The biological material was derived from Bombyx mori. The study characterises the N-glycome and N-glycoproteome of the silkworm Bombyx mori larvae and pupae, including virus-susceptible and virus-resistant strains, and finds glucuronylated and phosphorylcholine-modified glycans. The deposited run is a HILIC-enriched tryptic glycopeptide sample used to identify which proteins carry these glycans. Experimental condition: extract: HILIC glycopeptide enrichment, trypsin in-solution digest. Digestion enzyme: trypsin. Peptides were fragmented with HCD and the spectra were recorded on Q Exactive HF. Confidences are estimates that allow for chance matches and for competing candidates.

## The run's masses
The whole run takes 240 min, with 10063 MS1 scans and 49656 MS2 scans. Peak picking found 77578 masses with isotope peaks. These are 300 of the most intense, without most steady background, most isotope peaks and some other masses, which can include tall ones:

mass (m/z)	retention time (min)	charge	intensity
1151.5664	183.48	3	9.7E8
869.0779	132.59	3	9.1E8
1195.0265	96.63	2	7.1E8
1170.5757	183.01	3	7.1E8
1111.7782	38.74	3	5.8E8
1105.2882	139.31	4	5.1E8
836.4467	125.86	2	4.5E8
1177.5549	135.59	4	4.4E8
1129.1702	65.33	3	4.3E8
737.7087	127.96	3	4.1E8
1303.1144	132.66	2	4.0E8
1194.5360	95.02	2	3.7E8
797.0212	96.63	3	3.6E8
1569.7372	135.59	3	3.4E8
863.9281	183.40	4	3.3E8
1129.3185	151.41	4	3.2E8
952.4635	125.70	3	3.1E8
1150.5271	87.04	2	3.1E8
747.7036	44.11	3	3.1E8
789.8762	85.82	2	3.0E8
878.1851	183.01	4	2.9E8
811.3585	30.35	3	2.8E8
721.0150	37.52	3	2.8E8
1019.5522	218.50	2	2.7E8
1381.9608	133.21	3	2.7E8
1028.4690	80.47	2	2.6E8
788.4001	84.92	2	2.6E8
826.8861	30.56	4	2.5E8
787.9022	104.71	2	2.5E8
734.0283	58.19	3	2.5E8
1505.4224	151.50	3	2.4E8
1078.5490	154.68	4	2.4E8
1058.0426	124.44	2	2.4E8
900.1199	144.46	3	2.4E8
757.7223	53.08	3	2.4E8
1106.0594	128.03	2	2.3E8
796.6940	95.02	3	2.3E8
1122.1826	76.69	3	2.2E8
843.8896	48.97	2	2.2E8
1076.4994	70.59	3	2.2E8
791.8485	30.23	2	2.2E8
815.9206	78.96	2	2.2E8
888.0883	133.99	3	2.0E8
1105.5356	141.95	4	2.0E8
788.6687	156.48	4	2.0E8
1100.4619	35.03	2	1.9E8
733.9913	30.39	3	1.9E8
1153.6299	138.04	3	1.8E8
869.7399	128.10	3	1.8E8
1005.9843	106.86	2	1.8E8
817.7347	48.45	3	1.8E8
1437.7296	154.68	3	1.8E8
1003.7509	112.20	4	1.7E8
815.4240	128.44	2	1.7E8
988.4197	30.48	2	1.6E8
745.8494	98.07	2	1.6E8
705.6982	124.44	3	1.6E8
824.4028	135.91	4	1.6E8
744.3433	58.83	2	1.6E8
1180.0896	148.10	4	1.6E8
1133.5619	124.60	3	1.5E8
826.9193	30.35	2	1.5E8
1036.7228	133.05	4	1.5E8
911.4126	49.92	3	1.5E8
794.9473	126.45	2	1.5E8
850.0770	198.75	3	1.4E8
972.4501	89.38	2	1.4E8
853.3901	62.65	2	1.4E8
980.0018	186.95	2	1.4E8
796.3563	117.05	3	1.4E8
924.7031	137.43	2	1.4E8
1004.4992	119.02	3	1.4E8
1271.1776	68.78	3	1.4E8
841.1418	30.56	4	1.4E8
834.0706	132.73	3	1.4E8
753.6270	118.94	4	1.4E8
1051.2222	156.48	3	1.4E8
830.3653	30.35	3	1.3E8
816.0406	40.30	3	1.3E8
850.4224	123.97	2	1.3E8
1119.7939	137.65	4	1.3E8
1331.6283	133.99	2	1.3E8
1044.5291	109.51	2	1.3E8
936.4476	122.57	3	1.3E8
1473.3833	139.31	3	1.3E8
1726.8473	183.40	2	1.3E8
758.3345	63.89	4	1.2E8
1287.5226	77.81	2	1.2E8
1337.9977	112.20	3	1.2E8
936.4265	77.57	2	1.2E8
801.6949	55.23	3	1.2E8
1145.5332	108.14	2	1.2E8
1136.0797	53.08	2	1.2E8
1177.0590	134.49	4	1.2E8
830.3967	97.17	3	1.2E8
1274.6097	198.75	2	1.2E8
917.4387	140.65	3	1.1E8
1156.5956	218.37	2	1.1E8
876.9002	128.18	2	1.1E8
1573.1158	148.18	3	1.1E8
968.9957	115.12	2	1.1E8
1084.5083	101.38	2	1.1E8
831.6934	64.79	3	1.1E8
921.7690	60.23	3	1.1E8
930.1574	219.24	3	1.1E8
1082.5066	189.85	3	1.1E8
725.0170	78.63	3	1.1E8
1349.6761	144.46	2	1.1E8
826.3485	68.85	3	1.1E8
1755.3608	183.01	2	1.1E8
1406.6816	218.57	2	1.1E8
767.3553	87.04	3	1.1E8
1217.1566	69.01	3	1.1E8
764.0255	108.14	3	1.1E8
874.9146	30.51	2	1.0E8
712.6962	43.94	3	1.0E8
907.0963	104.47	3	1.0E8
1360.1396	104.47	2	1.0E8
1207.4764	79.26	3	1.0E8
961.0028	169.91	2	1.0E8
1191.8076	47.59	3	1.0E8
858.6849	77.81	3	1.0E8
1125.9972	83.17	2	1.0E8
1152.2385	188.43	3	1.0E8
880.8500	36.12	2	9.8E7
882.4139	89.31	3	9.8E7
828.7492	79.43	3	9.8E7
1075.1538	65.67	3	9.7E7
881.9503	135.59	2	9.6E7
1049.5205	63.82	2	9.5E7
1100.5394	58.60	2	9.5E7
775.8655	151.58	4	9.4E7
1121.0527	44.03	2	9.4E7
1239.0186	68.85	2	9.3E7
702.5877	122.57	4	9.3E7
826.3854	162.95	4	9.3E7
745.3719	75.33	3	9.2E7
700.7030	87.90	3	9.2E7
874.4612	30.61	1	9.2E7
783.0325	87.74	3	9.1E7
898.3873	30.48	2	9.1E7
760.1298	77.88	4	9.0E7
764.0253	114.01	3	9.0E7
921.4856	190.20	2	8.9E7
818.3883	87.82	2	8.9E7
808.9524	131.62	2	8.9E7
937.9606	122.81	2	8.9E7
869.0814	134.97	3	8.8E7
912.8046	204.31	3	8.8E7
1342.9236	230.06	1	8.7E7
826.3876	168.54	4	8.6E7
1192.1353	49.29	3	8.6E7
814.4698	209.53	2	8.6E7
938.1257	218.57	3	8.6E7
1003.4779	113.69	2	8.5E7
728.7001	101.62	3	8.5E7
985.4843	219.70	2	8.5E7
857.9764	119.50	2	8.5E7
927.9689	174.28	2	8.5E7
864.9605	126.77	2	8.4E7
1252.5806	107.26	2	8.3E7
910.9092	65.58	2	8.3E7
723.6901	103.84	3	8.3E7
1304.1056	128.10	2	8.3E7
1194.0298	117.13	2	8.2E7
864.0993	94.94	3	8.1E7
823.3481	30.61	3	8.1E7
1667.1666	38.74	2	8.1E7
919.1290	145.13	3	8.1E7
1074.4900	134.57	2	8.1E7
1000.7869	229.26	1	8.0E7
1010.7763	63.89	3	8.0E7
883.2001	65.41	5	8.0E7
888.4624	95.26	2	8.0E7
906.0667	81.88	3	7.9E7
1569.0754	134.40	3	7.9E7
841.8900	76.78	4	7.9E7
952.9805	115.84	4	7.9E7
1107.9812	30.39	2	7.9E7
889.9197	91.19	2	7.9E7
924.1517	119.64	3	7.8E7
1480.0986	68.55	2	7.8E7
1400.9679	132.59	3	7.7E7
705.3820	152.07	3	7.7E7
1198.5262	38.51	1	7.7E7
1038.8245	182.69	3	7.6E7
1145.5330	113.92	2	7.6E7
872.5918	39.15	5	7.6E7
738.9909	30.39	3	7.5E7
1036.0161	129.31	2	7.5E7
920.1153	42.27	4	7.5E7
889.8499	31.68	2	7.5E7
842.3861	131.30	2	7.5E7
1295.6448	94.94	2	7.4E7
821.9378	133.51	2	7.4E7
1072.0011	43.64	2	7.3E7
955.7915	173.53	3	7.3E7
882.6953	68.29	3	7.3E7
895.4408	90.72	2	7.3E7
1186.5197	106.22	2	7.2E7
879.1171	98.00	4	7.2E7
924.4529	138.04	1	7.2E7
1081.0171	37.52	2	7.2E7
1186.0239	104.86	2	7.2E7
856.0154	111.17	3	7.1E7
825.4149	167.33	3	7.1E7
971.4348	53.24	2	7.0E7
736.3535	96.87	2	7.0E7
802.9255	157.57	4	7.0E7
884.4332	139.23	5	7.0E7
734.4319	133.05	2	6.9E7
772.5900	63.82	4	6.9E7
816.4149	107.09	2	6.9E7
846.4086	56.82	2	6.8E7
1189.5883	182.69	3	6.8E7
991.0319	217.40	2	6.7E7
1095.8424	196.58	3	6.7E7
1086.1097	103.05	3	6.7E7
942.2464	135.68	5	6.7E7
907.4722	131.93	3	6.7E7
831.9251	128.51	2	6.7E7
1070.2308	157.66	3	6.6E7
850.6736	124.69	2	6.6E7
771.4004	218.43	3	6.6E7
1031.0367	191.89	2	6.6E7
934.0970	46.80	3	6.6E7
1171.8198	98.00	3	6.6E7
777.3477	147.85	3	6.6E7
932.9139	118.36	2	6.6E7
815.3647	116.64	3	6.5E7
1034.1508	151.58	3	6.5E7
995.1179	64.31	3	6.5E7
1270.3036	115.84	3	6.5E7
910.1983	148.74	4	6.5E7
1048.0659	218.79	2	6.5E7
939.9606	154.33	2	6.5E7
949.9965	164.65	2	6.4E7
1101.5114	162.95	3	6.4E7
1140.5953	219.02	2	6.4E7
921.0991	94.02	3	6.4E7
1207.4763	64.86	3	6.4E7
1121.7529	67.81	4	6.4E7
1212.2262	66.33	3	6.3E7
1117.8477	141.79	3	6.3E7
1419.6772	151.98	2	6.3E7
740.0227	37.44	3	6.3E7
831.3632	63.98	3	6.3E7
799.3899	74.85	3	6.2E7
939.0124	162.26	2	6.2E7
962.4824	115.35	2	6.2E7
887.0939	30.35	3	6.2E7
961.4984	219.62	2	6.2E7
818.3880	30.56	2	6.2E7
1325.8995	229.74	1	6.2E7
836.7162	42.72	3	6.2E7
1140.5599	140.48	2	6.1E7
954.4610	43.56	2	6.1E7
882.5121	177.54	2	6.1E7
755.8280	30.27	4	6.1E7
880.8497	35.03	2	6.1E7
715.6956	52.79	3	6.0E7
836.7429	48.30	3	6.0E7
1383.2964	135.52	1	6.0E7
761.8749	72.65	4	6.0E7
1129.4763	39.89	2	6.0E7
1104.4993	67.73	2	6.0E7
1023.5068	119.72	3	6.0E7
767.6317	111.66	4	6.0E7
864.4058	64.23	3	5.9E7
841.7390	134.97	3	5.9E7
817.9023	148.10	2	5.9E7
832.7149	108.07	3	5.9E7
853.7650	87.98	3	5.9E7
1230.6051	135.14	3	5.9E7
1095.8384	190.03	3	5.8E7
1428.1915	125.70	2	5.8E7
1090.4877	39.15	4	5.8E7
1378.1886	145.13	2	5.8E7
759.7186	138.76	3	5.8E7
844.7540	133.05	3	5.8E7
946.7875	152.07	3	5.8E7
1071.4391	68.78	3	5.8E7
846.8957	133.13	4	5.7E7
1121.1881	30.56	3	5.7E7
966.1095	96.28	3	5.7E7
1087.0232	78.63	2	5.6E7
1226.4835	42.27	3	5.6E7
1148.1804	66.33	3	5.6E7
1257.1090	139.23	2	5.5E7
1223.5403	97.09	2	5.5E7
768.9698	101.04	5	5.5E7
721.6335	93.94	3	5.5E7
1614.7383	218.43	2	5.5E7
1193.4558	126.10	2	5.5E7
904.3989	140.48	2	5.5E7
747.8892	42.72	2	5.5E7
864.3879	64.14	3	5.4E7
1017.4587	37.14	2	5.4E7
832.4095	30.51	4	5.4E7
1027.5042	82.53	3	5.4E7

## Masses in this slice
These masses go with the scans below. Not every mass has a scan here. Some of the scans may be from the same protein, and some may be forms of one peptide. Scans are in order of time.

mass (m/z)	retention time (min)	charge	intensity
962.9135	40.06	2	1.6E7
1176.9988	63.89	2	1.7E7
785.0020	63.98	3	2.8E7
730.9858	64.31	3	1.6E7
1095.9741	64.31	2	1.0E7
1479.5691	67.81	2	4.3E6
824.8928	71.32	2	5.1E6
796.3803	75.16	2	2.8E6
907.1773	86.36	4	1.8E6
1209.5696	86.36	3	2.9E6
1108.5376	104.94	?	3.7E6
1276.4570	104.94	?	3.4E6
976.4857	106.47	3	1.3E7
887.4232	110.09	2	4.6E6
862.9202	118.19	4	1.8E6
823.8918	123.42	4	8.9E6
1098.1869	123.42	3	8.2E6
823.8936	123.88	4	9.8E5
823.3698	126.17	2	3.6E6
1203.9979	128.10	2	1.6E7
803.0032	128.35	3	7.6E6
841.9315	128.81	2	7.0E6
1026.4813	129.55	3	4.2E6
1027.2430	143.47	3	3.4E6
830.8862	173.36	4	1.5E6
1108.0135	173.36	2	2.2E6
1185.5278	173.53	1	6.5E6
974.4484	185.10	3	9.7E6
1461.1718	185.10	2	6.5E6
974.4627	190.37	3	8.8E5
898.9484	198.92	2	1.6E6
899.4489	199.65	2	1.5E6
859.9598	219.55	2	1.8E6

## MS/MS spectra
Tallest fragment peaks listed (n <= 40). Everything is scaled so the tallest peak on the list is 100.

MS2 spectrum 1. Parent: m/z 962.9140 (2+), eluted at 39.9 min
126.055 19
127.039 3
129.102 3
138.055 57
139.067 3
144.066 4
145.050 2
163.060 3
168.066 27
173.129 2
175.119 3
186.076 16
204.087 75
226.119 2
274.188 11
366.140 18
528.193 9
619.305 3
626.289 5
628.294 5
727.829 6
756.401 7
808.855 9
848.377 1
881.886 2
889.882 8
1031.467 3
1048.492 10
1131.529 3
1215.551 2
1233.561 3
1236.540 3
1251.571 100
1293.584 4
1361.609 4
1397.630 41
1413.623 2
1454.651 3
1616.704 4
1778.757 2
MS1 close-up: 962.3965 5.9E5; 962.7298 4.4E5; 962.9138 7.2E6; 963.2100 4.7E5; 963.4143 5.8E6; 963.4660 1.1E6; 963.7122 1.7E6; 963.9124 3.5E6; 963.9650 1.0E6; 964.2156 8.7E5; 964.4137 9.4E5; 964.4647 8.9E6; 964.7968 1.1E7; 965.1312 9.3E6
Explained peaks:
138.055  ox HexNAc fragment
144.066  ox HexNAc fragment
168.066  ox HexNAc-2H2O
173.129  a2
175.119  y1
186.076  ox HexNAc-H2O
204.087  ox HexNAc
274.188  y2
366.140  ox HexHexNAc
528.193  ox Hex2HexNAc
619.305  y5
626.289  Y1++
727.829  Y2++
808.855  Y3++
848.377  y7
889.882  Y4++
1048.492  Y0
1251.571  Y1
1397.630  Y1+Fuc
1454.651  Y2
1616.704  Y3
1778.757  Y4
Top hit: SLN[Glycan:HexNAc2Hex2Fuc1]DTEDVR
Confidence: 90%
Alternatives: -
Protein: Vitellogenin domain-containing protein (101743290, A0A8R2M810)

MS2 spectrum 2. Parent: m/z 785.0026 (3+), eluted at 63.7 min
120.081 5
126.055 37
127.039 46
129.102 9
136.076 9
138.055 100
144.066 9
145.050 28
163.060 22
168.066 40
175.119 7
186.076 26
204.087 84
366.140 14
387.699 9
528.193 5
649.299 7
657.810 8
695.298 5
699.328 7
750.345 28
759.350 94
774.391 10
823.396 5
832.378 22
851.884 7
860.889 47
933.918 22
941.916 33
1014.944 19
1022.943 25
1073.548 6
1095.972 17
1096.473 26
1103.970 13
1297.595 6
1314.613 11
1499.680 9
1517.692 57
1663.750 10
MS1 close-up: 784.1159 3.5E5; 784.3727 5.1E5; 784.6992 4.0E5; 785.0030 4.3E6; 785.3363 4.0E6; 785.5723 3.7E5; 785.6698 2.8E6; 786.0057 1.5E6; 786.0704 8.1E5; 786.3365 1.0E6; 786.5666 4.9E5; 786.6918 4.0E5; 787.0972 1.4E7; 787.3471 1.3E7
Explained peaks:
138.055  ox HexNAc fragment
144.066  ox HexNAc fragment
168.066  ox HexNAc-2H2O
175.119  y1
186.076  ox HexNAc-H2O
204.087  ox HexNAc
366.140  ox HexHexNAc
528.193  ox Hex2HexNAc
657.810  Y0++
695.298  b6
759.350  Y1++
832.378  Y1+Fuc++
860.889  Y2++
933.918  Y2+Fuc++
941.916  Y3++
1022.943  Y4++
1103.970  Y5++
1314.613  Y0
1517.692  Y1
1663.750  Y1+Fuc
Top hit: EEADHLVN[Glycan:HexNAc2Hex3Fuc1]MTR
Confidence: 90%
Alternatives: -
Protein: Multi-binding protein (BmMBP, Q0KKW8)

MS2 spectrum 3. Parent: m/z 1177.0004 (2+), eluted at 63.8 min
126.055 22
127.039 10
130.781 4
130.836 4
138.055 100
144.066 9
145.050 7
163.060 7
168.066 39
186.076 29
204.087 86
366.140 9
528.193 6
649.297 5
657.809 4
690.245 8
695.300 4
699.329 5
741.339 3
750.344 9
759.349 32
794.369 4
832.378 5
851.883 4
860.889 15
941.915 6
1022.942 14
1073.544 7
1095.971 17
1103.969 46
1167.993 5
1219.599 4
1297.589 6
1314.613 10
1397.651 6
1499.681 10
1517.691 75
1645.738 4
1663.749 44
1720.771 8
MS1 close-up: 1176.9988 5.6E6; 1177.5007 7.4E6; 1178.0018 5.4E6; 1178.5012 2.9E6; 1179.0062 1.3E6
Explained peaks:
138.055  ox HexNAc fragment
144.066  ox HexNAc fragment
168.066  ox HexNAc-2H2O
186.076  ox HexNAc-H2O
204.087  ox HexNAc
366.140  ox HexHexNAc
528.193  ox Hex2HexNAc
657.809  Y0++
695.300  b6
759.349  Y1++
794.369  b7
832.378  Y1+Fuc++
860.889  Y2++
941.915  Y3++
1022.942  Y4++
1103.969  Y5++
1314.613  Y0
1517.691  Y1
1663.749  Y1+Fuc
1720.771  Y2
Top hit: EEADHLVN[Glycan:HexNAc2Hex3Fuc1]MTR
Confidence: 90%
Alternatives: -
Protein: Multi-binding protein (BmMBP, Q0KKW8)

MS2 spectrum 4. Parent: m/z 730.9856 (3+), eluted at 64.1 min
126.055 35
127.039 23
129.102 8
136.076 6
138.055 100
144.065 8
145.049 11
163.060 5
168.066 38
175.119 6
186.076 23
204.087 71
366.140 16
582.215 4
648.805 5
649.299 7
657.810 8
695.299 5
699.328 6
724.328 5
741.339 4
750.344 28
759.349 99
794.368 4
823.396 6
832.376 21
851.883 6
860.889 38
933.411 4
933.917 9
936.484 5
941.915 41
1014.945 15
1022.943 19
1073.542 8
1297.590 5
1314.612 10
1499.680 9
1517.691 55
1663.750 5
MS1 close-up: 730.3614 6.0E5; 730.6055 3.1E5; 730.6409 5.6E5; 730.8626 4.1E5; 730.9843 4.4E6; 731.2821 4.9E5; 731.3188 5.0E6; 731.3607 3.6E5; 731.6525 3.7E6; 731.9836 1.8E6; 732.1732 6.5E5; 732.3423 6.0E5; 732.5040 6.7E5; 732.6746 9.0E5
Explained peaks:
138.055  ox HexNAc fragment
144.065  ox HexNAc fragment
168.066  ox HexNAc-2H2O
175.119  y1
186.076  ox HexNAc-H2O
204.087  ox HexNAc
366.140  ox HexHexNAc
582.215  b5
657.810  Y0++
695.299  b6
759.349  Y1++
794.368  b7
832.376  Y1+Fuc++
860.889  Y2++
933.917  Y2+Fuc++
941.915  Y3++
1022.943  Y4++
1314.612  Y0
1517.691  Y1
1663.750  Y1+Fuc
Top hit: EEADHLVN[Glycan:HexNAc2Hex2Fuc1]MTR
Confidence: 90%
Alternatives: -
Protein: Multi-binding protein (BmMBP, Q0KKW8)

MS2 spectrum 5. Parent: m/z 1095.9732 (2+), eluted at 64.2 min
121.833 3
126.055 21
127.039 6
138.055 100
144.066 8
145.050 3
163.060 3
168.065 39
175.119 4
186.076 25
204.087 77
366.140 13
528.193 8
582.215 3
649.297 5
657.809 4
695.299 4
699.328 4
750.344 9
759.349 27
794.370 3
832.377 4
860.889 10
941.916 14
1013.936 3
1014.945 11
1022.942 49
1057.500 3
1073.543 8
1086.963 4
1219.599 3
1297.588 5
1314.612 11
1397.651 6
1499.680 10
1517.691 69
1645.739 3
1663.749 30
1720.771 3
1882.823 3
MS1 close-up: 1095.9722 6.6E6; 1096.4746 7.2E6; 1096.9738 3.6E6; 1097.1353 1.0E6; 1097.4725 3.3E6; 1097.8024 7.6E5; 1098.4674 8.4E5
Explained peaks:
138.055  ox HexNAc fragment
144.066  ox HexNAc fragment
168.065  ox HexNAc-2H2O
175.119  y1
186.076  ox HexNAc-H2O
204.087  ox HexNAc
366.140  ox HexHexNAc
528.193  ox Hex2HexNAc
582.215  b5
657.809  Y0++
695.299  b6
759.349  Y1++
794.370  b7
832.377  Y1+Fuc++
860.889  Y2++
941.916  Y3++
1022.942  Y4++
1314.612  Y0
1517.691  Y1
1663.749  Y1+Fuc
1720.771  Y2
1882.823  Y3
Top hit: EEADHLVN[Glycan:HexNAc2Hex2Fuc1]MTR
Confidence: 90%
Alternatives: -
Protein: Multi-binding protein (BmMBP, Q0KKW8)

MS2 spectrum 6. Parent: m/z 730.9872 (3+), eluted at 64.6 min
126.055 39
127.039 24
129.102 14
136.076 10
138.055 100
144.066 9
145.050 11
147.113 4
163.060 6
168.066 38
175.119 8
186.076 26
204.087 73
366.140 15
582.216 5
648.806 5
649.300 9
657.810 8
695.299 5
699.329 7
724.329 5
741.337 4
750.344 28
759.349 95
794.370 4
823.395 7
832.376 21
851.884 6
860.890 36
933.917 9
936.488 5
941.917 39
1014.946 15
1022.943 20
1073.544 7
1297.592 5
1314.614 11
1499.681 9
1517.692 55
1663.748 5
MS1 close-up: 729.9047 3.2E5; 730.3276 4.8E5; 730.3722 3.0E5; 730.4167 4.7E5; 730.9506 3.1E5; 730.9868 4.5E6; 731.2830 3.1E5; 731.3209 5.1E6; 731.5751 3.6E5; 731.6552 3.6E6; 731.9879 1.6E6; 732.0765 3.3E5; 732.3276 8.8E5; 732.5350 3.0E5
Explained peaks:
138.055  ox HexNAc fragment
144.066  ox HexNAc fragment
168.066  ox HexNAc-2H2O
175.119  y1
186.076  ox HexNAc-H2O
204.087  ox HexNAc
366.140  ox HexHexNAc
582.216  b5
657.810  Y0++
695.299  b6
759.349  Y1++
794.370  b7
832.376  Y1+Fuc++
860.890  Y2++
933.917  Y2+Fuc++
941.917  Y3++
1022.943  Y4++
1314.614  Y0
1517.692  Y1
1663.748  Y1+Fuc
Top hit: EEADHLVN[Glycan:HexNAc2Hex2Fuc1]MTR
Confidence: 90%
Alternatives: -
Protein: Multi-binding protein (BmMBP, Q0KKW8)

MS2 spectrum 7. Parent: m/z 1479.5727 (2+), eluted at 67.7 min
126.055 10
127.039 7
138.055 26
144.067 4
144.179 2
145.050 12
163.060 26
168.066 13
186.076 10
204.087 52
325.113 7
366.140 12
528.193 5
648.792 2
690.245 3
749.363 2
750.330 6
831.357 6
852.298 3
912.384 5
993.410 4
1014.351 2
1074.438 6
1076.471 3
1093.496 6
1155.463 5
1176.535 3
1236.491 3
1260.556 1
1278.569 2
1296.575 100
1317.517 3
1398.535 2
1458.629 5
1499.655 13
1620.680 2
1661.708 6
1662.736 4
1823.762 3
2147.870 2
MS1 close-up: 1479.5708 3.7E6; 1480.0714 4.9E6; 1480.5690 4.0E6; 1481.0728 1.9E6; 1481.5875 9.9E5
Explained peaks: nothing assigned
Top hit: not identified

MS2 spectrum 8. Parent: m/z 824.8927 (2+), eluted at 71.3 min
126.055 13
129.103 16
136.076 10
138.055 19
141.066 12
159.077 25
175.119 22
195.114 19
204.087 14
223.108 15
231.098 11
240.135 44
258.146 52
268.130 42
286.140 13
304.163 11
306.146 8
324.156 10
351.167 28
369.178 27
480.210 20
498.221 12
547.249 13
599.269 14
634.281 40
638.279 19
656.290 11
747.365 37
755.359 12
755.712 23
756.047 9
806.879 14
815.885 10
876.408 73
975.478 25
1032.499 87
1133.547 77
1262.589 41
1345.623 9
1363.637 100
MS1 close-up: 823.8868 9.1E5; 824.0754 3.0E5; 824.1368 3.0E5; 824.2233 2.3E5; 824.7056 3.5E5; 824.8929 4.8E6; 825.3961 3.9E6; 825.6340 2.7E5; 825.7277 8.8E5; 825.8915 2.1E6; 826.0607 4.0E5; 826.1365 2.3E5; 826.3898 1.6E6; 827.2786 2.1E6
Explained peaks:
159.077  a1
175.119  y1
231.098  TE internal
258.146  a2
268.130  b2-H2O
286.140  b2
304.163  y2
369.178  b3-H2O
498.221  b4-H2O
547.249  y4
599.269  b5-H2O
634.281  y5
656.290  b6-H2O
747.365  y6
755.359  b7-H2O
815.885  precursor-H2O++
876.408  y7
975.478  y8
1032.499  y9
1133.547  y10
1262.589  y11
1345.623  b12
1363.637  y12
Top hit: [Carbamidomethyl]-EVTETGVELSNEER
Confidence: 45%
Alternatives: E[Carbamidomethyl]VTETGVELSNEER, 15%; something else, 40%
Same sequence; the site is what is uncertain.
Protein: 14-3-3 protein zeta (14-3-3zeta, Q2F637), if the peptide is right

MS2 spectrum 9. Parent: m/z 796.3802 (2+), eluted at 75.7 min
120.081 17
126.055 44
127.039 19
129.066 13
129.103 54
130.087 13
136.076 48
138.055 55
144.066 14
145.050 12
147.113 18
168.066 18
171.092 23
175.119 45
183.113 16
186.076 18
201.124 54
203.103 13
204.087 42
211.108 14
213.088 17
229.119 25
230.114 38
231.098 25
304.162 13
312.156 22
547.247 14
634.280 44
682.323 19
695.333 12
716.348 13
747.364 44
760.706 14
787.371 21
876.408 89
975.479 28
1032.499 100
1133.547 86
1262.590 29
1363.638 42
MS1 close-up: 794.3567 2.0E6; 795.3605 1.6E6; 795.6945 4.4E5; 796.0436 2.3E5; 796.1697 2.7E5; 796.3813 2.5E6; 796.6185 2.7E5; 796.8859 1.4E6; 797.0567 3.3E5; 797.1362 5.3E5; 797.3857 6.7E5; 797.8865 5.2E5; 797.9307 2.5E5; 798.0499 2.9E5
Explained peaks:
175.119  y1
201.124  a2
203.103  TE-CO internal
211.108  b2-H2O
213.088  TE-H2O internal
229.119  b2
231.098  TE internal
304.162  y2
312.156  b3-H2O
547.247  y4
634.280  y5
682.323  y12++
716.348  b7
747.364  y6
787.371  precursor-H2O++
876.408  y7
975.479  y8
1032.499  y9
1133.547  y10
1262.590  y11
1363.638  y12
Top hit: EVTETGVELSNEER
Confidence: 99%
Alternatives: -
Protein: 14-3-3 protein zeta (14-3-3zeta, Q2F637)

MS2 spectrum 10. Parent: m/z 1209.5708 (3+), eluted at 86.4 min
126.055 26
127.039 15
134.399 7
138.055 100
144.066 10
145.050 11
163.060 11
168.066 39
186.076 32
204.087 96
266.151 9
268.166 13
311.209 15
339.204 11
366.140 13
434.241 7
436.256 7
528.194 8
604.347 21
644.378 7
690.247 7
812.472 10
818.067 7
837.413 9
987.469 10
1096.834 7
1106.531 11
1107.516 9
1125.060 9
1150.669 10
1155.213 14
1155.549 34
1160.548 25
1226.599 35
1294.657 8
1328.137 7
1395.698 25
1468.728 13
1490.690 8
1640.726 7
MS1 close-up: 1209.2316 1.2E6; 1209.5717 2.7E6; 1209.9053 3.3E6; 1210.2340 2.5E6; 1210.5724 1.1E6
Explained peaks:
138.055  ox HexNAc fragment
144.066  ox HexNAc fragment
168.066  ox HexNAc-2H2O
186.076  ox HexNAc-H2O
204.087  ox HexNAc
266.151  PAP internal
268.166  b3
311.209  a4
339.204  b4
366.140  ox HexHexNAc
434.241  PAPPA internal
436.256  b5
528.194  ox Hex2HexNAc
604.347  b7
1106.531  Y4+++
1125.060  y21++
1150.669  b13
1160.548  Y5+++
1395.698  Y1++
1468.728  Y1+Fuc++
Top hit: LGPAPPAPAPLPAPPTPHN[Glycan:HexNAc2Hex3Fuc1]ETQC[Carbamidomethyl]EK isolated at M+1
Confidence: 90%
Alternatives: -
Protein: Vitellogenin domain-containing protein (101743290, A0A8R2M810)

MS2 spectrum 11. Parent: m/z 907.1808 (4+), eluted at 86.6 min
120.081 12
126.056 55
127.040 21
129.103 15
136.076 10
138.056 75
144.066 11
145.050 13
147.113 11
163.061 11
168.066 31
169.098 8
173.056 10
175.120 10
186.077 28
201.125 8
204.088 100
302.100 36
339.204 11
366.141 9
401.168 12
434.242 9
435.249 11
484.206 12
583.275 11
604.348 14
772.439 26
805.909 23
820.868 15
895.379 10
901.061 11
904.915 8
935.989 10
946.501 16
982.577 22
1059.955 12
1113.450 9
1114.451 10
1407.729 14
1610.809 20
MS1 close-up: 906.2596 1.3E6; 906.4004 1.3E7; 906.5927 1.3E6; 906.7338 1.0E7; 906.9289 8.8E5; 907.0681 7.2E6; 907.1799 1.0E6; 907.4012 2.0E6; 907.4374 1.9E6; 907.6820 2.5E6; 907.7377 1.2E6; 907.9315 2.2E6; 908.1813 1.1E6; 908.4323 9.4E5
Explained peaks: nothing assigned
Top hit: no peptide assigned

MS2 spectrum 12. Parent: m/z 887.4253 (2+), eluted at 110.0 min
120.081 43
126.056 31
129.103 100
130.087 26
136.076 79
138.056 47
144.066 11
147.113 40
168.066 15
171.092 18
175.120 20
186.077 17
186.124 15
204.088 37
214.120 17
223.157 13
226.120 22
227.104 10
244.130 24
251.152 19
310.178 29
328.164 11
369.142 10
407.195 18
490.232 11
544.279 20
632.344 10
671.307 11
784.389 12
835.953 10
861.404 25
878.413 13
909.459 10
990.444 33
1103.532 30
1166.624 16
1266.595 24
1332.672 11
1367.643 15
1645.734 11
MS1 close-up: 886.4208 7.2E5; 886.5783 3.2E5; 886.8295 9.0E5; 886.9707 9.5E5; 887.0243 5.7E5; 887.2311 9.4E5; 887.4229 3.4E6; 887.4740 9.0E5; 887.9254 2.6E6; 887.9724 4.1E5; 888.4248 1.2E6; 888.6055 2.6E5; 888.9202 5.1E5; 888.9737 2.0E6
Explained peaks:
120.081  imm(F)
129.103  y1-H2O
130.087  y1-NH3
136.076  imm(Y)
147.113  y1
226.120  b2-H2O
227.104  b2-NH3
244.130  b2
310.178  y2
407.195  b3
490.232  b4-H2O
544.279  y4
671.307  b5
784.389  b6
861.404  y7
878.413  precursor-H2O++
990.444  y8
1103.532  y9
1266.595  y10
1367.643  y11
1645.734  y13
Top hit: KDYTYIESTESFYK
Confidence: 99%
Alternatives: -
Protein: Multi-binding protein (BmMBP, Q0KKW8)

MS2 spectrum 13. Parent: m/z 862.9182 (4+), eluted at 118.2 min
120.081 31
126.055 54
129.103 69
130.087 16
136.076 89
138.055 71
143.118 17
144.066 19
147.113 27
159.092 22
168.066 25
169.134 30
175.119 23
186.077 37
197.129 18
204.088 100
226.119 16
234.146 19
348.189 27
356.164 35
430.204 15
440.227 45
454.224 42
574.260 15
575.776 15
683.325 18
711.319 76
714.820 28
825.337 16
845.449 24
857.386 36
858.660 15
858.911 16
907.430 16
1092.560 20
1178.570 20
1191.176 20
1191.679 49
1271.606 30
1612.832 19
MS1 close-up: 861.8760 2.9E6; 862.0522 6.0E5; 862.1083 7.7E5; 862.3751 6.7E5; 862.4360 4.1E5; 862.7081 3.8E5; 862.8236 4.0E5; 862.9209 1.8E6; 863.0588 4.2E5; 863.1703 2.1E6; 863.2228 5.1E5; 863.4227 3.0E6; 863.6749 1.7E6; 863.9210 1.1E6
Explained peaks:
129.103  y1-H2O
130.087  y1-NH3
136.076  imm(Y)
147.113  y1
159.092  imm(W)
169.134  PV-CO internal
197.129  PV internal
234.146  y2
348.189  y3
356.164  b7++
430.204  b4
454.224  b9++
574.260  b6
575.776  b11++
683.325  a7
711.319  b7
714.820  b13++
857.386  b16++
858.660  precursor-NH3++++
858.911  precursor-NH3++++ 13C
1092.560  y10
1178.570  y22++
1271.606  y23++
Top hit: RTGDGSHPVWGYDVGEVATEDKTDTTNLVNSK
Confidence: 90%
Alternatives: -
Protein: Acyl-CoA desaturase (desat3, Q9GU81)

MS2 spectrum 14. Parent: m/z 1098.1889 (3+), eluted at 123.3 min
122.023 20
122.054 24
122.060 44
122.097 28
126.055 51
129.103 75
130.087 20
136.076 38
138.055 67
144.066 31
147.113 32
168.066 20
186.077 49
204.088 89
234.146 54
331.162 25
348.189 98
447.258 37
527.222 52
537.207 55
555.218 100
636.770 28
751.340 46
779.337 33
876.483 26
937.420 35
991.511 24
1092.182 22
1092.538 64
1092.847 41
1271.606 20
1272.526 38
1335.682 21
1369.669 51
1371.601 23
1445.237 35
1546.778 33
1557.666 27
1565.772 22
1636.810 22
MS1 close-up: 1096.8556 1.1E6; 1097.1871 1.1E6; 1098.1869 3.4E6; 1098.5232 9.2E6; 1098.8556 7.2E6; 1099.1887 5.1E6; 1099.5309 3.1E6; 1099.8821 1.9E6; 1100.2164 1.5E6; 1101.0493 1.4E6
Relative to scan 13, this peptide measures about 156.10 Da lighter. Recurring here: that scan's y1, y2, y3 and y23++. Moved by the same mass, divided by the ion's charge: that scan's b7 to 555.218 (b6 here), b13++ to 636.770 (b12++ here), b16++ to 779.337 (b15++ here).
Explained peaks:
129.103  y1-H2O
130.087  y1-NH3
136.076  imm(Y)
147.113  y1
234.146  y2
331.162  y3-NH3
348.189  y3
447.258  y4
527.222  a6
537.207  b6-H2O
555.218  b6
636.770  b12++
751.340  b8
779.337  b15++
876.483  y8
937.420  b9
991.511  y9
1092.182  precursor-H2O+++
1271.606  y23++
1272.526  b12
1335.682  y12
1369.669  y25++
1371.601  b13
1557.666  b15
1565.772  y14
1636.810  y15
Top hit: TGDGSHPVWGYDVGEVATEDKTDTTNLVNSK
Confidence: 99%
Alternatives: -
Protein: Acyl-CoA desaturase (desat3, Q9GU81)

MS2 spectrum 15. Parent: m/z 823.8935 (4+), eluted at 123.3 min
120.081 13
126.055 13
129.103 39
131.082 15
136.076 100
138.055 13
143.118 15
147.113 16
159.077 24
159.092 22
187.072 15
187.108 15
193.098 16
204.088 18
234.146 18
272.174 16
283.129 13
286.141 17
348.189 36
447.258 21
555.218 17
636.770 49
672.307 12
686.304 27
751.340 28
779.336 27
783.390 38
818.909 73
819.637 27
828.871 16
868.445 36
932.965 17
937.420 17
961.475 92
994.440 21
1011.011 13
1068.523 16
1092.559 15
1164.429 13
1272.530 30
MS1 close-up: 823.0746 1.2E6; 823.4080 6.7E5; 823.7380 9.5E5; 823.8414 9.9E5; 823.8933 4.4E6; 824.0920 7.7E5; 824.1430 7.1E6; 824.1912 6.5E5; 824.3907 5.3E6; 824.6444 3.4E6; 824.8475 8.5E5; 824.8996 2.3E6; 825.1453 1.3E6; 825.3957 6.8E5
The same neutral mass as scan 14, at another charge and at about the same time. The peaks in common include scan 14's b9, b12, b12++, b15++, y1, y2, y3 and y4.
Explained peaks:
129.103  y1-H2O
131.082  a2
136.076  imm(Y)
147.113  y1
159.077  b2
159.092  imm(W)
187.072  GE internal
234.146  y2
286.141  VGE internal
348.189  y3
447.258  y4
555.218  b6
636.770  b12++
686.304  b13++
751.340  b8
779.336  b15++
783.390  y14++
818.909  y15++
819.637  precursor-NH3++++
828.871  b16++
868.445  y16++
932.965  y17++
937.420  b9
961.475  y18++
994.440  b10
1011.011  y19++
1068.523  y20++
1092.559  y10
1272.530  b12
Top hit: TGDGSHPVWGYDVGEVATEDKTDTTNLVNSK
Confidence: 99%
Alternatives: -
Protein: Acyl-CoA desaturase (desat3, Q9GU81)

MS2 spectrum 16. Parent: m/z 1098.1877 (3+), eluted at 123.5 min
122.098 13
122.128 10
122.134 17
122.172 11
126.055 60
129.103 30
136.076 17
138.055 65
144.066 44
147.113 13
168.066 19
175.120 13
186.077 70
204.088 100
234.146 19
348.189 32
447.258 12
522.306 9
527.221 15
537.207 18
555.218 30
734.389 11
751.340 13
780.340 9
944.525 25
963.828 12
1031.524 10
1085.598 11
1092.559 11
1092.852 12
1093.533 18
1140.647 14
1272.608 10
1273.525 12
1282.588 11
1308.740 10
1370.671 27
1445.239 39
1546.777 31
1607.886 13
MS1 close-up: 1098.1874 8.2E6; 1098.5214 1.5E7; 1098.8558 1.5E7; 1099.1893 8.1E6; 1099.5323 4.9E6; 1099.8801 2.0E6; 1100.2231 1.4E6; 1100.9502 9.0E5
The same precursor as scan 14 and at about the same time. Recurring here: scan 14's b6, b8, y1, y2, y3 and y4.
Explained peaks:
129.103  y1-H2O
136.076  imm(Y)
147.113  y1
234.146  y2
348.189  y3
447.258  y4
527.221  a6
537.207  b6-H2O
555.218  b6
751.340  b8
1092.559  y10
Top hit: TGDGSHPVWGYDVGEVATEDKTDTTNLVNSK
Confidence: 60%
Alternatives: something else, 40%
Protein: Acyl-CoA desaturase (desat3, Q9GU81), if the peptide is right

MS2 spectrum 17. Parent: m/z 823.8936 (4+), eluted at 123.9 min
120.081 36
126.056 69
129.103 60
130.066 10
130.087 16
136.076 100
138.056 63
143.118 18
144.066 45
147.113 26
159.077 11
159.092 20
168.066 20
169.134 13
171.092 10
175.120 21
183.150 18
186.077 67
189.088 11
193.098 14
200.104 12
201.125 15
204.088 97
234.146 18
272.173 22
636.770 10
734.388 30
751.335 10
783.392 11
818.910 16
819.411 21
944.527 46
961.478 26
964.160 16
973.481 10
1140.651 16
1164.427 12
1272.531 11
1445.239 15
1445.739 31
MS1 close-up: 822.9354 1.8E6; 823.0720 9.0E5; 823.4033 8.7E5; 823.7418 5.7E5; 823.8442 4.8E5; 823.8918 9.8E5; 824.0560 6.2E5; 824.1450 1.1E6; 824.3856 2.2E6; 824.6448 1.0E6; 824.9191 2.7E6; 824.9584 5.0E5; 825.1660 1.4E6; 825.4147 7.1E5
The same precursor as scan 15. The peaks in common include scan 15's b8, b12, b12++, y1, y2, y14++, y15++ and y18++.
Explained peaks:
129.103  y1-H2O
130.087  y1-NH3
136.076  imm(Y)
147.113  y1
159.077  b2
159.092  imm(W)
234.146  y2
636.770  b12++
751.335  b8
783.392  y14++
818.910  y15++
819.411  y15++ 13C
961.478  y18++
1272.531  b12
Top hit: TGDGSHPVWGYDVGEVATEDKTDTTNLVNSK
Confidence: 90%
Alternatives: -
Protein: Acyl-CoA desaturase (desat3, Q9GU81)

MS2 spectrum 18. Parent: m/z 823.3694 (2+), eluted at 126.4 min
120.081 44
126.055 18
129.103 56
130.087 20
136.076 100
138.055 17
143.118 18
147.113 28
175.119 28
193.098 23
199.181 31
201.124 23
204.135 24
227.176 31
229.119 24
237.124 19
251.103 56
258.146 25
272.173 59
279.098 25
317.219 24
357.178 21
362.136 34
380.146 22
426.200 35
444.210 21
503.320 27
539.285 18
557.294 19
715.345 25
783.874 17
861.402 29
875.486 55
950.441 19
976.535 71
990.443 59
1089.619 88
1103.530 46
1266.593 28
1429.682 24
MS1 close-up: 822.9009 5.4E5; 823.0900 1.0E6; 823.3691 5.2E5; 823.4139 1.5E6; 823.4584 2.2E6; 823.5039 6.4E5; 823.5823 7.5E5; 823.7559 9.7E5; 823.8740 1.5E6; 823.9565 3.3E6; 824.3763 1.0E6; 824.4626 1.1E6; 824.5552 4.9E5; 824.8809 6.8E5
Against scan 12, this peptide measures about 128.11 Da lighter. The peaks in common include scan 12's y1, y7, y8, y9 and y10.
Explained peaks:
120.081  imm(F)
129.103  y1-H2O
130.087  y1-NH3
136.076  imm(Y)
147.113  y1
251.103  a2
279.098  b2
362.136  b3-H2O
380.146  b3
861.402  y7
990.443  y8
1103.530  y9
1266.593  y10
Top hit: DYTYIESTESFYK
Confidence: 99%
Alternatives: -
Protein: Multi-binding protein (BmMBP, Q0KKW8)

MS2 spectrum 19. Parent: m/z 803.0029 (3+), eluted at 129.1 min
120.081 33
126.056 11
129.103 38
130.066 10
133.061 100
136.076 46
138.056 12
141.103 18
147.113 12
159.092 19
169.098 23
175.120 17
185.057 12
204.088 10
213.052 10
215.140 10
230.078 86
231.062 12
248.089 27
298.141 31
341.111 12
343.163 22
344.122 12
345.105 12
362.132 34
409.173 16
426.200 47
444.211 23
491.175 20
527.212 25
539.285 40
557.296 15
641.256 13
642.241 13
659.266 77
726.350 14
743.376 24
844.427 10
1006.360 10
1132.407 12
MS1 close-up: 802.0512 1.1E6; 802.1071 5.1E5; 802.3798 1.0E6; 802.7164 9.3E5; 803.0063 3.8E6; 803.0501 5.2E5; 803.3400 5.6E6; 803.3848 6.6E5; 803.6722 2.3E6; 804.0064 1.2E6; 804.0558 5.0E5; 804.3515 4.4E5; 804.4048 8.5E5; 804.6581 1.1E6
Explained peaks:
133.061  y1
141.103  PA-CO internal
159.092  imm(W)
169.098  PA internal
213.052  b2-NH3
215.140  LT internal
230.078  b2
231.062  y2-NH3
248.089  y2
298.141  EPA internal
343.163  b3
344.122  y4-H2O
345.105  y4-NH3
362.132  y4
426.200  b4-H2O
444.211  b4
491.175  y5
527.212  PAEGGD internal
539.285  b5-H2O
557.296  b5
641.256  y7-H2O
642.241  y7-NH3
659.266  y7
726.350  b6-NH3
743.376  b6
844.427  b7
1132.407  y12
Top hit: DNLTLWTSDTQGDGDEPAEGGDN
Confidence: 99%
Alternatives: -
Protein: 14-3-3 protein zeta (14-3-3zeta, Q2F637)

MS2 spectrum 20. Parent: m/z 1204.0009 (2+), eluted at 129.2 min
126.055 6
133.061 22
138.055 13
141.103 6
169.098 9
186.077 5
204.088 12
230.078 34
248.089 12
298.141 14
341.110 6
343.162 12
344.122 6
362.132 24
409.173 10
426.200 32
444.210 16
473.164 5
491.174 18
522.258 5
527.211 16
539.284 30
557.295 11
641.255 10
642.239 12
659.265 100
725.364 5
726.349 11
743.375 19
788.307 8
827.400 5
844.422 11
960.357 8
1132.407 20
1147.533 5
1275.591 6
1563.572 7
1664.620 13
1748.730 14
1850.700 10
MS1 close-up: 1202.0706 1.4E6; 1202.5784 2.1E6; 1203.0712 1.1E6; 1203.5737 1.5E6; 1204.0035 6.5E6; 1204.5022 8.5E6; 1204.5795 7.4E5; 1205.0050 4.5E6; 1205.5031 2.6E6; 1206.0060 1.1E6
The same neutral mass as scan 19, at another charge and at about the same time. Recurring here: scan 19's b6, b7, y1, y2, y4, y5, y7 and y12.
Explained peaks:
133.061  y1
141.103  PA-CO internal
169.098  PA internal
230.078  b2
248.089  y2
298.141  EPA internal
343.162  b3
344.122  y4-H2O
362.132  y4
426.200  b4-H2O
444.210  b4
473.164  y5-H2O
491.174  y5
527.211  PAEGGD internal
539.284  b5-H2O
557.295  b5
641.255  y7-H2O
642.239  y7-NH3
659.265  y7
725.364  b6-H2O
726.349  b6-NH3
743.375  b6
788.307  y8
827.400  b7-NH3
844.422  b7
960.357  y10
1132.407  y12
1147.533  b10
1275.591  b11
1563.572  y16
1664.620  y17
1748.730  b16
1850.700  y18
Top hit: DNLTLWTSDTQGDGDEPAEGGDN
Confidence: 99%
Alternatives: -
Protein: 14-3-3 protein zeta (14-3-3zeta, Q2F637)

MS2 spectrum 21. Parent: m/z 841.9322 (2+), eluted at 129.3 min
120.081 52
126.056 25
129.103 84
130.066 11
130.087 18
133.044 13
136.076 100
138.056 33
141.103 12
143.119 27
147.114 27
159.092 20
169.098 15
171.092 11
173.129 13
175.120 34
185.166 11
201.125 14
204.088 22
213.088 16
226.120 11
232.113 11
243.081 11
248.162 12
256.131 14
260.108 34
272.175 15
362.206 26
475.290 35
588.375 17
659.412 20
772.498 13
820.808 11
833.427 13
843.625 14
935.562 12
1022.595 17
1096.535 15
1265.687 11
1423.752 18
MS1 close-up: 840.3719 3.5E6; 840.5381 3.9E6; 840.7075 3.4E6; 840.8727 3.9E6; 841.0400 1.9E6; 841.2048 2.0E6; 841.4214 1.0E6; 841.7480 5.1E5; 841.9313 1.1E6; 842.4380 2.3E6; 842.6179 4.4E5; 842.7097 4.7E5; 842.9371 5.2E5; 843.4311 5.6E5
Explained peaks:
129.103  y1-H2O
130.087  y1-NH3
133.044  imm(C(cam))
136.076  imm(Y)
147.114  y1
232.113  a2
248.162  y2
260.108  b2
362.206  y3
475.290  y4
588.375  y5
659.412  y6
772.498  y7
935.562  y8
1022.595  y9
1265.687  y11
1423.752  y13
Top hit: VC[Carbamidomethyl]SADQSYLAIINTK
Confidence: 99%
Alternatives: -
Protein: Multi-binding protein (BmMBP, Q0KKW8)

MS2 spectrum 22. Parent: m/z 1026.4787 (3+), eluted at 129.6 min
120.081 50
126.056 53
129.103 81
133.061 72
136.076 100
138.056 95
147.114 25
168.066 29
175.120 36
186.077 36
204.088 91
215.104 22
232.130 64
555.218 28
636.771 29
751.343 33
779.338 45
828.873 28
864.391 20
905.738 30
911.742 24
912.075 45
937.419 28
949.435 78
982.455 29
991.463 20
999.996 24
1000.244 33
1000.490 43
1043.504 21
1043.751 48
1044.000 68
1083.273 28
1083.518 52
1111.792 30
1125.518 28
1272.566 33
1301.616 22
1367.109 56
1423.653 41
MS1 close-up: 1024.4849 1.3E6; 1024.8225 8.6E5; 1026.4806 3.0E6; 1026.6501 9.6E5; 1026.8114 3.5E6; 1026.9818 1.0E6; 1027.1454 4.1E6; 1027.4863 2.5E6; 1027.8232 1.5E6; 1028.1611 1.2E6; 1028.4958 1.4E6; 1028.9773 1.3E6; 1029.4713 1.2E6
Compared with scan 14, the neutral mass is about 215.13 Da lighter. Shared peaks include that scan's b6, b8, b9, b12++ and b15++. Moved by the same mass: scan 14's y3 to 133.061 (y1 here), y4 to 232.130 (y2 here).
Explained peaks:
133.061  y1
136.076  imm(Y)
215.104  y2-NH3
232.130  y2
555.218  b6
636.771  b12++
751.343  b8
779.338  b15++
828.873  b16++
864.391  b17++
937.419  b9
1367.109  b26++
1423.653  b27++
Top hit: TGDGSHPVWGYDVGEVATEDKTDTTNLVN
Confidence: 90%
Alternatives: -
Protein: Acyl-CoA desaturase (desat3, Q9GU81)

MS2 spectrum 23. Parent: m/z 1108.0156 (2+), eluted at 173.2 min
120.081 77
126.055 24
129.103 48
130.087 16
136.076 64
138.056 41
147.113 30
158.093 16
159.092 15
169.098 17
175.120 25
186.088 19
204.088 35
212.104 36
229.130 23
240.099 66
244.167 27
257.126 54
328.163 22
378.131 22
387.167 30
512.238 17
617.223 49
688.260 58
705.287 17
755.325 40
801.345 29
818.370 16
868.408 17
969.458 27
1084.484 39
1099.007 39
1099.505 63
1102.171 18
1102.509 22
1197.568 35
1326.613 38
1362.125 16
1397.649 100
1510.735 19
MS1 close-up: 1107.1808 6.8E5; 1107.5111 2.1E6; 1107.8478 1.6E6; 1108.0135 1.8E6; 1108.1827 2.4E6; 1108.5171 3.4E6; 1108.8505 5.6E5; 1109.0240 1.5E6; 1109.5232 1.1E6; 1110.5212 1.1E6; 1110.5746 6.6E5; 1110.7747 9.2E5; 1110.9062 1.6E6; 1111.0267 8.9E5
Explained peaks: nothing assigned
Top hit: unknown

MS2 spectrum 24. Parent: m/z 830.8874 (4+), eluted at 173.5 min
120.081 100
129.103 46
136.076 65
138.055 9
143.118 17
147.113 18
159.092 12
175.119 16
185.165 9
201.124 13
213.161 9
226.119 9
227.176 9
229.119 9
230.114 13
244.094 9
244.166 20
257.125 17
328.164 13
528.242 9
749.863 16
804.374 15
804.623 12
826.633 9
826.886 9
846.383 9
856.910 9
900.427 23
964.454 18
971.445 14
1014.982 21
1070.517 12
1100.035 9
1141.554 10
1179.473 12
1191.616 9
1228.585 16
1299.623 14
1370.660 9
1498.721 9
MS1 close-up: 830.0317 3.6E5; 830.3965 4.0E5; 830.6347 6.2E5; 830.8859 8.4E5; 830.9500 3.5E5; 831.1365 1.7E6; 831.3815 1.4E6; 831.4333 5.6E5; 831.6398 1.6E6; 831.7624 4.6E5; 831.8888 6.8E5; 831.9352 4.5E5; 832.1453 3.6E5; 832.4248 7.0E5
Explained peaks:
120.081  imm(F)
129.103  y1-H2O
147.113  y1
230.114  TQ internal
244.166  y2
257.125  b3
328.164  b4
528.242  b6
749.863  y15++
826.633  precursor-NH3++++
826.886  precursor-NH3++++ 13C
856.910  y17++
900.427  y18++
964.454  y19++
971.445  y8
1014.982  y20++
1070.517  y9
1100.035  y22++
1141.554  y10
1179.473  b12
1228.585  y11
1299.623  y12
1370.660  y13
1498.721  y15
Top hit: AANAAEAC[Carbamidomethyl]DTFGLTQSDVGAAASAVC[Carbamidomethyl]EHLGMPK
Confidence: 99%
Alternatives: -
Protein: Coatomer subunit gamma (copg1, Q9NKX3)

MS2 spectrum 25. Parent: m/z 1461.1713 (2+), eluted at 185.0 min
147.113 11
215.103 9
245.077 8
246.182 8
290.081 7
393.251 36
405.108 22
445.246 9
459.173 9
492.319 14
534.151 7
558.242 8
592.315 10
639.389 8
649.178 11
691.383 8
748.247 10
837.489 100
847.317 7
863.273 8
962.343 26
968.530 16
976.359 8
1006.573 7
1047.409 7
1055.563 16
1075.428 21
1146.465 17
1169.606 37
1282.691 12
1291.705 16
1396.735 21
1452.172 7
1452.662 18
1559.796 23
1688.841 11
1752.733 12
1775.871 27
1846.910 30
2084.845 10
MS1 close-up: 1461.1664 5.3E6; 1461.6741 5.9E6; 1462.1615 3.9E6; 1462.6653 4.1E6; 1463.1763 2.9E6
Explained peaks:
147.113  y1
215.103  b2
245.077  DE internal
246.182  y2
290.081  EC[Carbamidomethyl] internal
393.251  y3
405.108  DEC[Carbamidomethyl] internal
445.246  PTFV internal
459.173  DVDE internal
492.319  y4
534.151  DEC[Carbamidomethyl]E internal
558.242  b5
592.315  PTFVF internal
639.389  y5
691.383  PTFVFV internal
837.489  y7
847.317  b7
962.343  b8
968.530  y8
1055.563  y9
1075.428  b9
1146.465  b10
1169.606  y10
1282.691  y11
1396.735  y12
1452.172  precursor-H2O++
1452.662  precursor-NH3++
1559.796  y13
1688.841  y14
1752.733  b15
1775.871  y15
1846.910  y16
2084.845  b18
Top hit: VDVDEC[Carbamidomethyl]EDIASEYNINSMPTFVFVK
Confidence: 99%
Alternatives: -
Protein: Thioredoxin (778509, A0FDR1)

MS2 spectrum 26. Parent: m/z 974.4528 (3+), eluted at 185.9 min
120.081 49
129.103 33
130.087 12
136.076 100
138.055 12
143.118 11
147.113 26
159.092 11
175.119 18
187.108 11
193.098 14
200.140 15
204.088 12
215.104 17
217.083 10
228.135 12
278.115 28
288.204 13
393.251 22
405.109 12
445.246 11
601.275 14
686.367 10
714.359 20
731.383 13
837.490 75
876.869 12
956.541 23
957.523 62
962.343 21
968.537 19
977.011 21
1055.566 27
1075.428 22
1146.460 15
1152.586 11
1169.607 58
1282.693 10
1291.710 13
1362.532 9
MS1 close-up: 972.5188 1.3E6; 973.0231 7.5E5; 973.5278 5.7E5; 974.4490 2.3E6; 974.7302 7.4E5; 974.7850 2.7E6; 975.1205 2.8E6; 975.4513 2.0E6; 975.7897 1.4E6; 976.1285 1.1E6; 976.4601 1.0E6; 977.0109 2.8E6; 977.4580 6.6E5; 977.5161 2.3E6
Same neutral mass as scan 25, in a different charge state. The peaks in common include scan 25's b10, y1, y3, y7, y8, y9, y10 and y11.
Explained peaks:
120.081  imm(F)
129.103  y1-H2O
130.087  y1-NH3
136.076  imm(Y)
147.113  y1
187.108  a2
200.140  NI-CO internal
215.104  b2
217.083  SE internal
228.135  NI internal
278.115  YN internal
393.251  y3
405.109  DEC[Carbamidomethyl] internal
445.246  PTFV internal
837.490  y7
962.343  b8
968.537  y8
1055.566  y9
1075.428  b9
1146.460  b10
1152.586  y10-NH3
1169.607  y10
1282.693  y11
1362.532  b12
Top hit: VDVDEC[Carbamidomethyl]EDIASEYNINSMPTFVFVK
Confidence: 99%
Alternatives: -
Protein: Thioredoxin (778509, A0FDR1)

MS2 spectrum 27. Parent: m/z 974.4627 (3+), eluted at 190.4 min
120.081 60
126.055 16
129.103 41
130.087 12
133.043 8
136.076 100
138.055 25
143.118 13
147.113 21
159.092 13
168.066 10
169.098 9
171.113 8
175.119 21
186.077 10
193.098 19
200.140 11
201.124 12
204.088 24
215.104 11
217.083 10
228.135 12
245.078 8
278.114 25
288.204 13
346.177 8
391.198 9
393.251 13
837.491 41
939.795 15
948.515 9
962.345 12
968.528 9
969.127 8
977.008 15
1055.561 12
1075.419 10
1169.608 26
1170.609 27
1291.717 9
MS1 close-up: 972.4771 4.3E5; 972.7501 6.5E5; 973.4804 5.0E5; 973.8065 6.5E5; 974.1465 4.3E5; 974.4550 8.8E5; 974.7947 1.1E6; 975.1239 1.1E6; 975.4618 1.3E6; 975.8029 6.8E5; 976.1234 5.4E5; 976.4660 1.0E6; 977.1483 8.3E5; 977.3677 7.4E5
The same precursor as scan 26, but 4 min later. The peaks in common include scan 26's b8, b9, y1, y3, y7, y8, y9 and y10.
Explained peaks:
120.081  imm(F)
129.103  y1-H2O
130.087  y1-NH3
133.043  imm(C(cam))
136.076  imm(Y)
147.113  y1
200.140  NI-CO internal
215.104  b2
217.083  SE internal
228.135  NI internal
245.078  DE internal
278.114  YN internal
346.177  PTF internal
391.198  YNI internal
393.251  y3
837.491  y7
962.345  b8
968.528  y8
1055.561  y9
1075.419  b9
1169.608  y10
1170.609  y10 13C
Top hit: VDVDEC[Carbamidomethyl]EDIASEYNINSMPTFVFVK
Confidence: 90%
Alternatives: -
Protein: Thioredoxin (778509, A0FDR1)

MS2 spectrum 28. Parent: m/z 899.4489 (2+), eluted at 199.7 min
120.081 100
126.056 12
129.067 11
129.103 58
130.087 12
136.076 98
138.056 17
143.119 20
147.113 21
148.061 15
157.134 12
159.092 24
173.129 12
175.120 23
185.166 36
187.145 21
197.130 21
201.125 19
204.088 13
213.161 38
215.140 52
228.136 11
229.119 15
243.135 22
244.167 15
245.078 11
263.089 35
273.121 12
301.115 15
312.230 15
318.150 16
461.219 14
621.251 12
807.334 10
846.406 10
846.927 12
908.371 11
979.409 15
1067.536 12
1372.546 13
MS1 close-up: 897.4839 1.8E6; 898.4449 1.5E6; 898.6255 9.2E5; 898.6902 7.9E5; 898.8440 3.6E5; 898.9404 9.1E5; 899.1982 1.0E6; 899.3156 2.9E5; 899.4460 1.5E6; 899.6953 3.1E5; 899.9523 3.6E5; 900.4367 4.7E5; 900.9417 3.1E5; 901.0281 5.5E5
Explained peaks:
120.081  imm(F)
129.103  y1-H2O
130.087  y1-NH3
147.113  y1
159.092  imm(W)
185.166  a2
213.161  b2
312.230  b3
461.219  y4
621.251  y5
807.334  y6
908.371  y7
979.409  y8
1372.546  y11
Top hit: LVVIDFMATWC[Carbamidomethyl]GPC[Carbamidomethyl]K isolated at M+1
Confidence: 99%
Alternatives: -
Protein: Thioredoxin (778509, A0FDR1)

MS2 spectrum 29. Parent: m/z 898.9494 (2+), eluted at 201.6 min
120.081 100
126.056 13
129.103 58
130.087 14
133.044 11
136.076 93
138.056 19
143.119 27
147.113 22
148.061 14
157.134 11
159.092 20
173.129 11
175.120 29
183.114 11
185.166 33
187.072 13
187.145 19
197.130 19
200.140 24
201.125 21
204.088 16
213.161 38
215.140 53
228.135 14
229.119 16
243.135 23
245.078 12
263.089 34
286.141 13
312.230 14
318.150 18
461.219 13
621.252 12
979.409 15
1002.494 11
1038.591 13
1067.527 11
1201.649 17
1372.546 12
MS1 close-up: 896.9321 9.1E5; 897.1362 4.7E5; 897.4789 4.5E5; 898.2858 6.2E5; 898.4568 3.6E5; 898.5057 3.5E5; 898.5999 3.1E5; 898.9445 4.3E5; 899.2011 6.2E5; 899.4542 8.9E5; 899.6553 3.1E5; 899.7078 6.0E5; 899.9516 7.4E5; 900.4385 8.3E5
Explained peaks:
120.081  imm(F)
129.103  y1-H2O
130.087  y1-NH3
133.044  imm(C(cam))
147.113  y1
159.092  imm(W)
185.166  a2
213.161  b2
312.230  b3
461.219  y4
621.252  y5
979.409  y8
1372.546  y11
Top hit: LVVIDFMATWC[Carbamidomethyl]GPC[Carbamidomethyl]K
Confidence: 99%
Alternatives: -
Protein: Thioredoxin (778509, A0FDR1)

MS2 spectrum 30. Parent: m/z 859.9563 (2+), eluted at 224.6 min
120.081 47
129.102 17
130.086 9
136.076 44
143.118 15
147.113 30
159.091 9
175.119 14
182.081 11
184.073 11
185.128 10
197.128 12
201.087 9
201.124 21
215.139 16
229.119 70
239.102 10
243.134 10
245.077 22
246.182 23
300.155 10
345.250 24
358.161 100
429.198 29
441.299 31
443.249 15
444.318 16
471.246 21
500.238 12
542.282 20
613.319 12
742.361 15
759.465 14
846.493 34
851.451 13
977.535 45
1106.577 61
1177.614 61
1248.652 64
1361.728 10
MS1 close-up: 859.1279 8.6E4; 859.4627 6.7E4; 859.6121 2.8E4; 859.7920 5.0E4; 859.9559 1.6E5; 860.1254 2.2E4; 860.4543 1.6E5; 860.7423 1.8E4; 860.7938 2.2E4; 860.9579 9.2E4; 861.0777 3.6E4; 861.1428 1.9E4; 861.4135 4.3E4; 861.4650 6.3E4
Explained peaks:
129.102  y1-H2O
130.086  y1-NH3
147.113  y1
185.128  IA internal
201.087  AE internal
201.124  a2
215.139  EI-CO internal
229.119  b2
243.134  EI internal
245.077  DE internal
246.182  y2
345.250  y3
358.161  b3
429.198  DEIA internal
443.249  a4
444.318  y4
471.246  b4
542.282  b5
613.319  b6
742.361  b7
759.465  y7
846.493  y8
977.535  y9
1106.577  y10
1177.614  y11
1248.652  y12
1361.728  y13
Top hit: LDEIAAEMSDSIVVVK
Confidence: 99%
Alternatives: -
Protein: Thioredoxin (778509, A0FDR1)

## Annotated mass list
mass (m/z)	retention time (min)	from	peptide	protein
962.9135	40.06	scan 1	SLN[Glycan:HexNAc2Hex2Fuc1]DTEDVR	Vitellogenin domain-containing protein (A0A8R2M810)
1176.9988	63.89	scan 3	EEADHLVN[Glycan:HexNAc2Hex3Fuc1]MTR	BmMBP
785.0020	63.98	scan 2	EEADHLVN[Glycan:HexNAc2Hex3Fuc1]MTR	BmMBP
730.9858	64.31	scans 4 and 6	EEADHLVN[Glycan:HexNAc2Hex2Fuc1]MTR	BmMBP
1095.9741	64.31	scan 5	EEADHLVN[Glycan:HexNAc2Hex2Fuc1]MTR	BmMBP
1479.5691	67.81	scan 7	no label	-
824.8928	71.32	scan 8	[Carbamidomethyl]-EVTETGVELSNEER (only a guess)	14-3-3zeta, if the peptide is right
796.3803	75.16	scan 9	EVTETGVELSNEER	14-3-3zeta
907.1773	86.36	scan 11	no label	-
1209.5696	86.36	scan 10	LGPAPPAPAPLPAPPTPHN[Glycan:HexNAc2Hex3Fuc1]ETQC[Carbamidomethyl]EK isolated at M+1	Vitellogenin domain-containing protein (A0A8R2M810)
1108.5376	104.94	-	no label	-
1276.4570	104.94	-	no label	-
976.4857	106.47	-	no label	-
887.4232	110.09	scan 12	KDYTYIESTESFYK	BmMBP
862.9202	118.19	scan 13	RTGDGSHPVWGYDVGEVATEDKTDTTNLVNSK	desat3
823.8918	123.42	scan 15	TGDGSHPVWGYDVGEVATEDKTDTTNLVNSK	desat3
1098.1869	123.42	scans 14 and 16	TGDGSHPVWGYDVGEVATEDKTDTTNLVNSK	desat3
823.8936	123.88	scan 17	TGDGSHPVWGYDVGEVATEDKTDTTNLVNSK	desat3
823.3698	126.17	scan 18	DYTYIESTESFYK	BmMBP
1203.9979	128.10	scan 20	DNLTLWTSDTQGDGDEPAEGGDN	14-3-3zeta
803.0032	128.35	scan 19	DNLTLWTSDTQGDGDEPAEGGDN	14-3-3zeta
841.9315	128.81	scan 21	VC[Carbamidomethyl]SADQSYLAIINTK	BmMBP
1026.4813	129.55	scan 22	TGDGSHPVWGYDVGEVATEDKTDTTNLVN	desat3
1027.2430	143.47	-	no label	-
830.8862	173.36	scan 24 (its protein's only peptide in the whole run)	AANAAEAC[Carbamidomethyl]DTFGLTQSDVGAAASAVC[Carbamidomethyl]EHLGMPK	copg1 (rests on one peptide)
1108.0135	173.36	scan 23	no label	-
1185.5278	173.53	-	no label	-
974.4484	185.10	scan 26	VDVDEC[Carbamidomethyl]EDIASEYNINSMPTFVFVK	Thioredoxin (A0FDR1)
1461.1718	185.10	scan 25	VDVDEC[Carbamidomethyl]EDIASEYNINSMPTFVFVK	Thioredoxin (A0FDR1)
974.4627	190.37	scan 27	VDVDEC[Carbamidomethyl]EDIASEYNINSMPTFVFVK	Thioredoxin (A0FDR1)
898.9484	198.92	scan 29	LVVIDFMATWC[Carbamidomethyl]GPC[Carbamidomethyl]K	Thioredoxin (A0FDR1)
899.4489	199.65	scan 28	LVVIDFMATWC[Carbamidomethyl]GPC[Carbamidomethyl]K isolated at M+1	Thioredoxin (A0FDR1)
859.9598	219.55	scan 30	LDEIAAEMSDSIVVVK	Thioredoxin (A0FDR1)

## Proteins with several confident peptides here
- Scans 1 and 10: 2 peptides of Vitellogenin domain-containing protein (101743290, A0A8R2M810). These scans cover residues 740-748 and 3767-3791 of its 4169 residues.
- Scans 2, 3, 4, 5, 6, 12, 18 and 21: 4 peptides of Multi-binding protein (BmMBP, Q0KKW8). These scans cover residues 31-44 and 201-226 of its 318 residues.
- Scans 9, 19 and 20: 2 peptides of 14-3-3 protein zeta (14-3-3zeta, Q2F637). These scans cover residues 30-43 and 225-247 of its 247 residues. Scan 8 may belong here too.
- Scans 13, 14, 15, 17 and 22: 3 peptides of Acyl-CoA desaturase (desat3, Q9GU81). These scans cover residues 320-351 of its 353 residues. Scan 16 may belong here too.
- Scans 25, 26, 27, 28, 29 and 30: 3 peptides of Thioredoxin (778509, A0FDR1). These scans cover residues 22-36 and 42-82 of its 106 residues.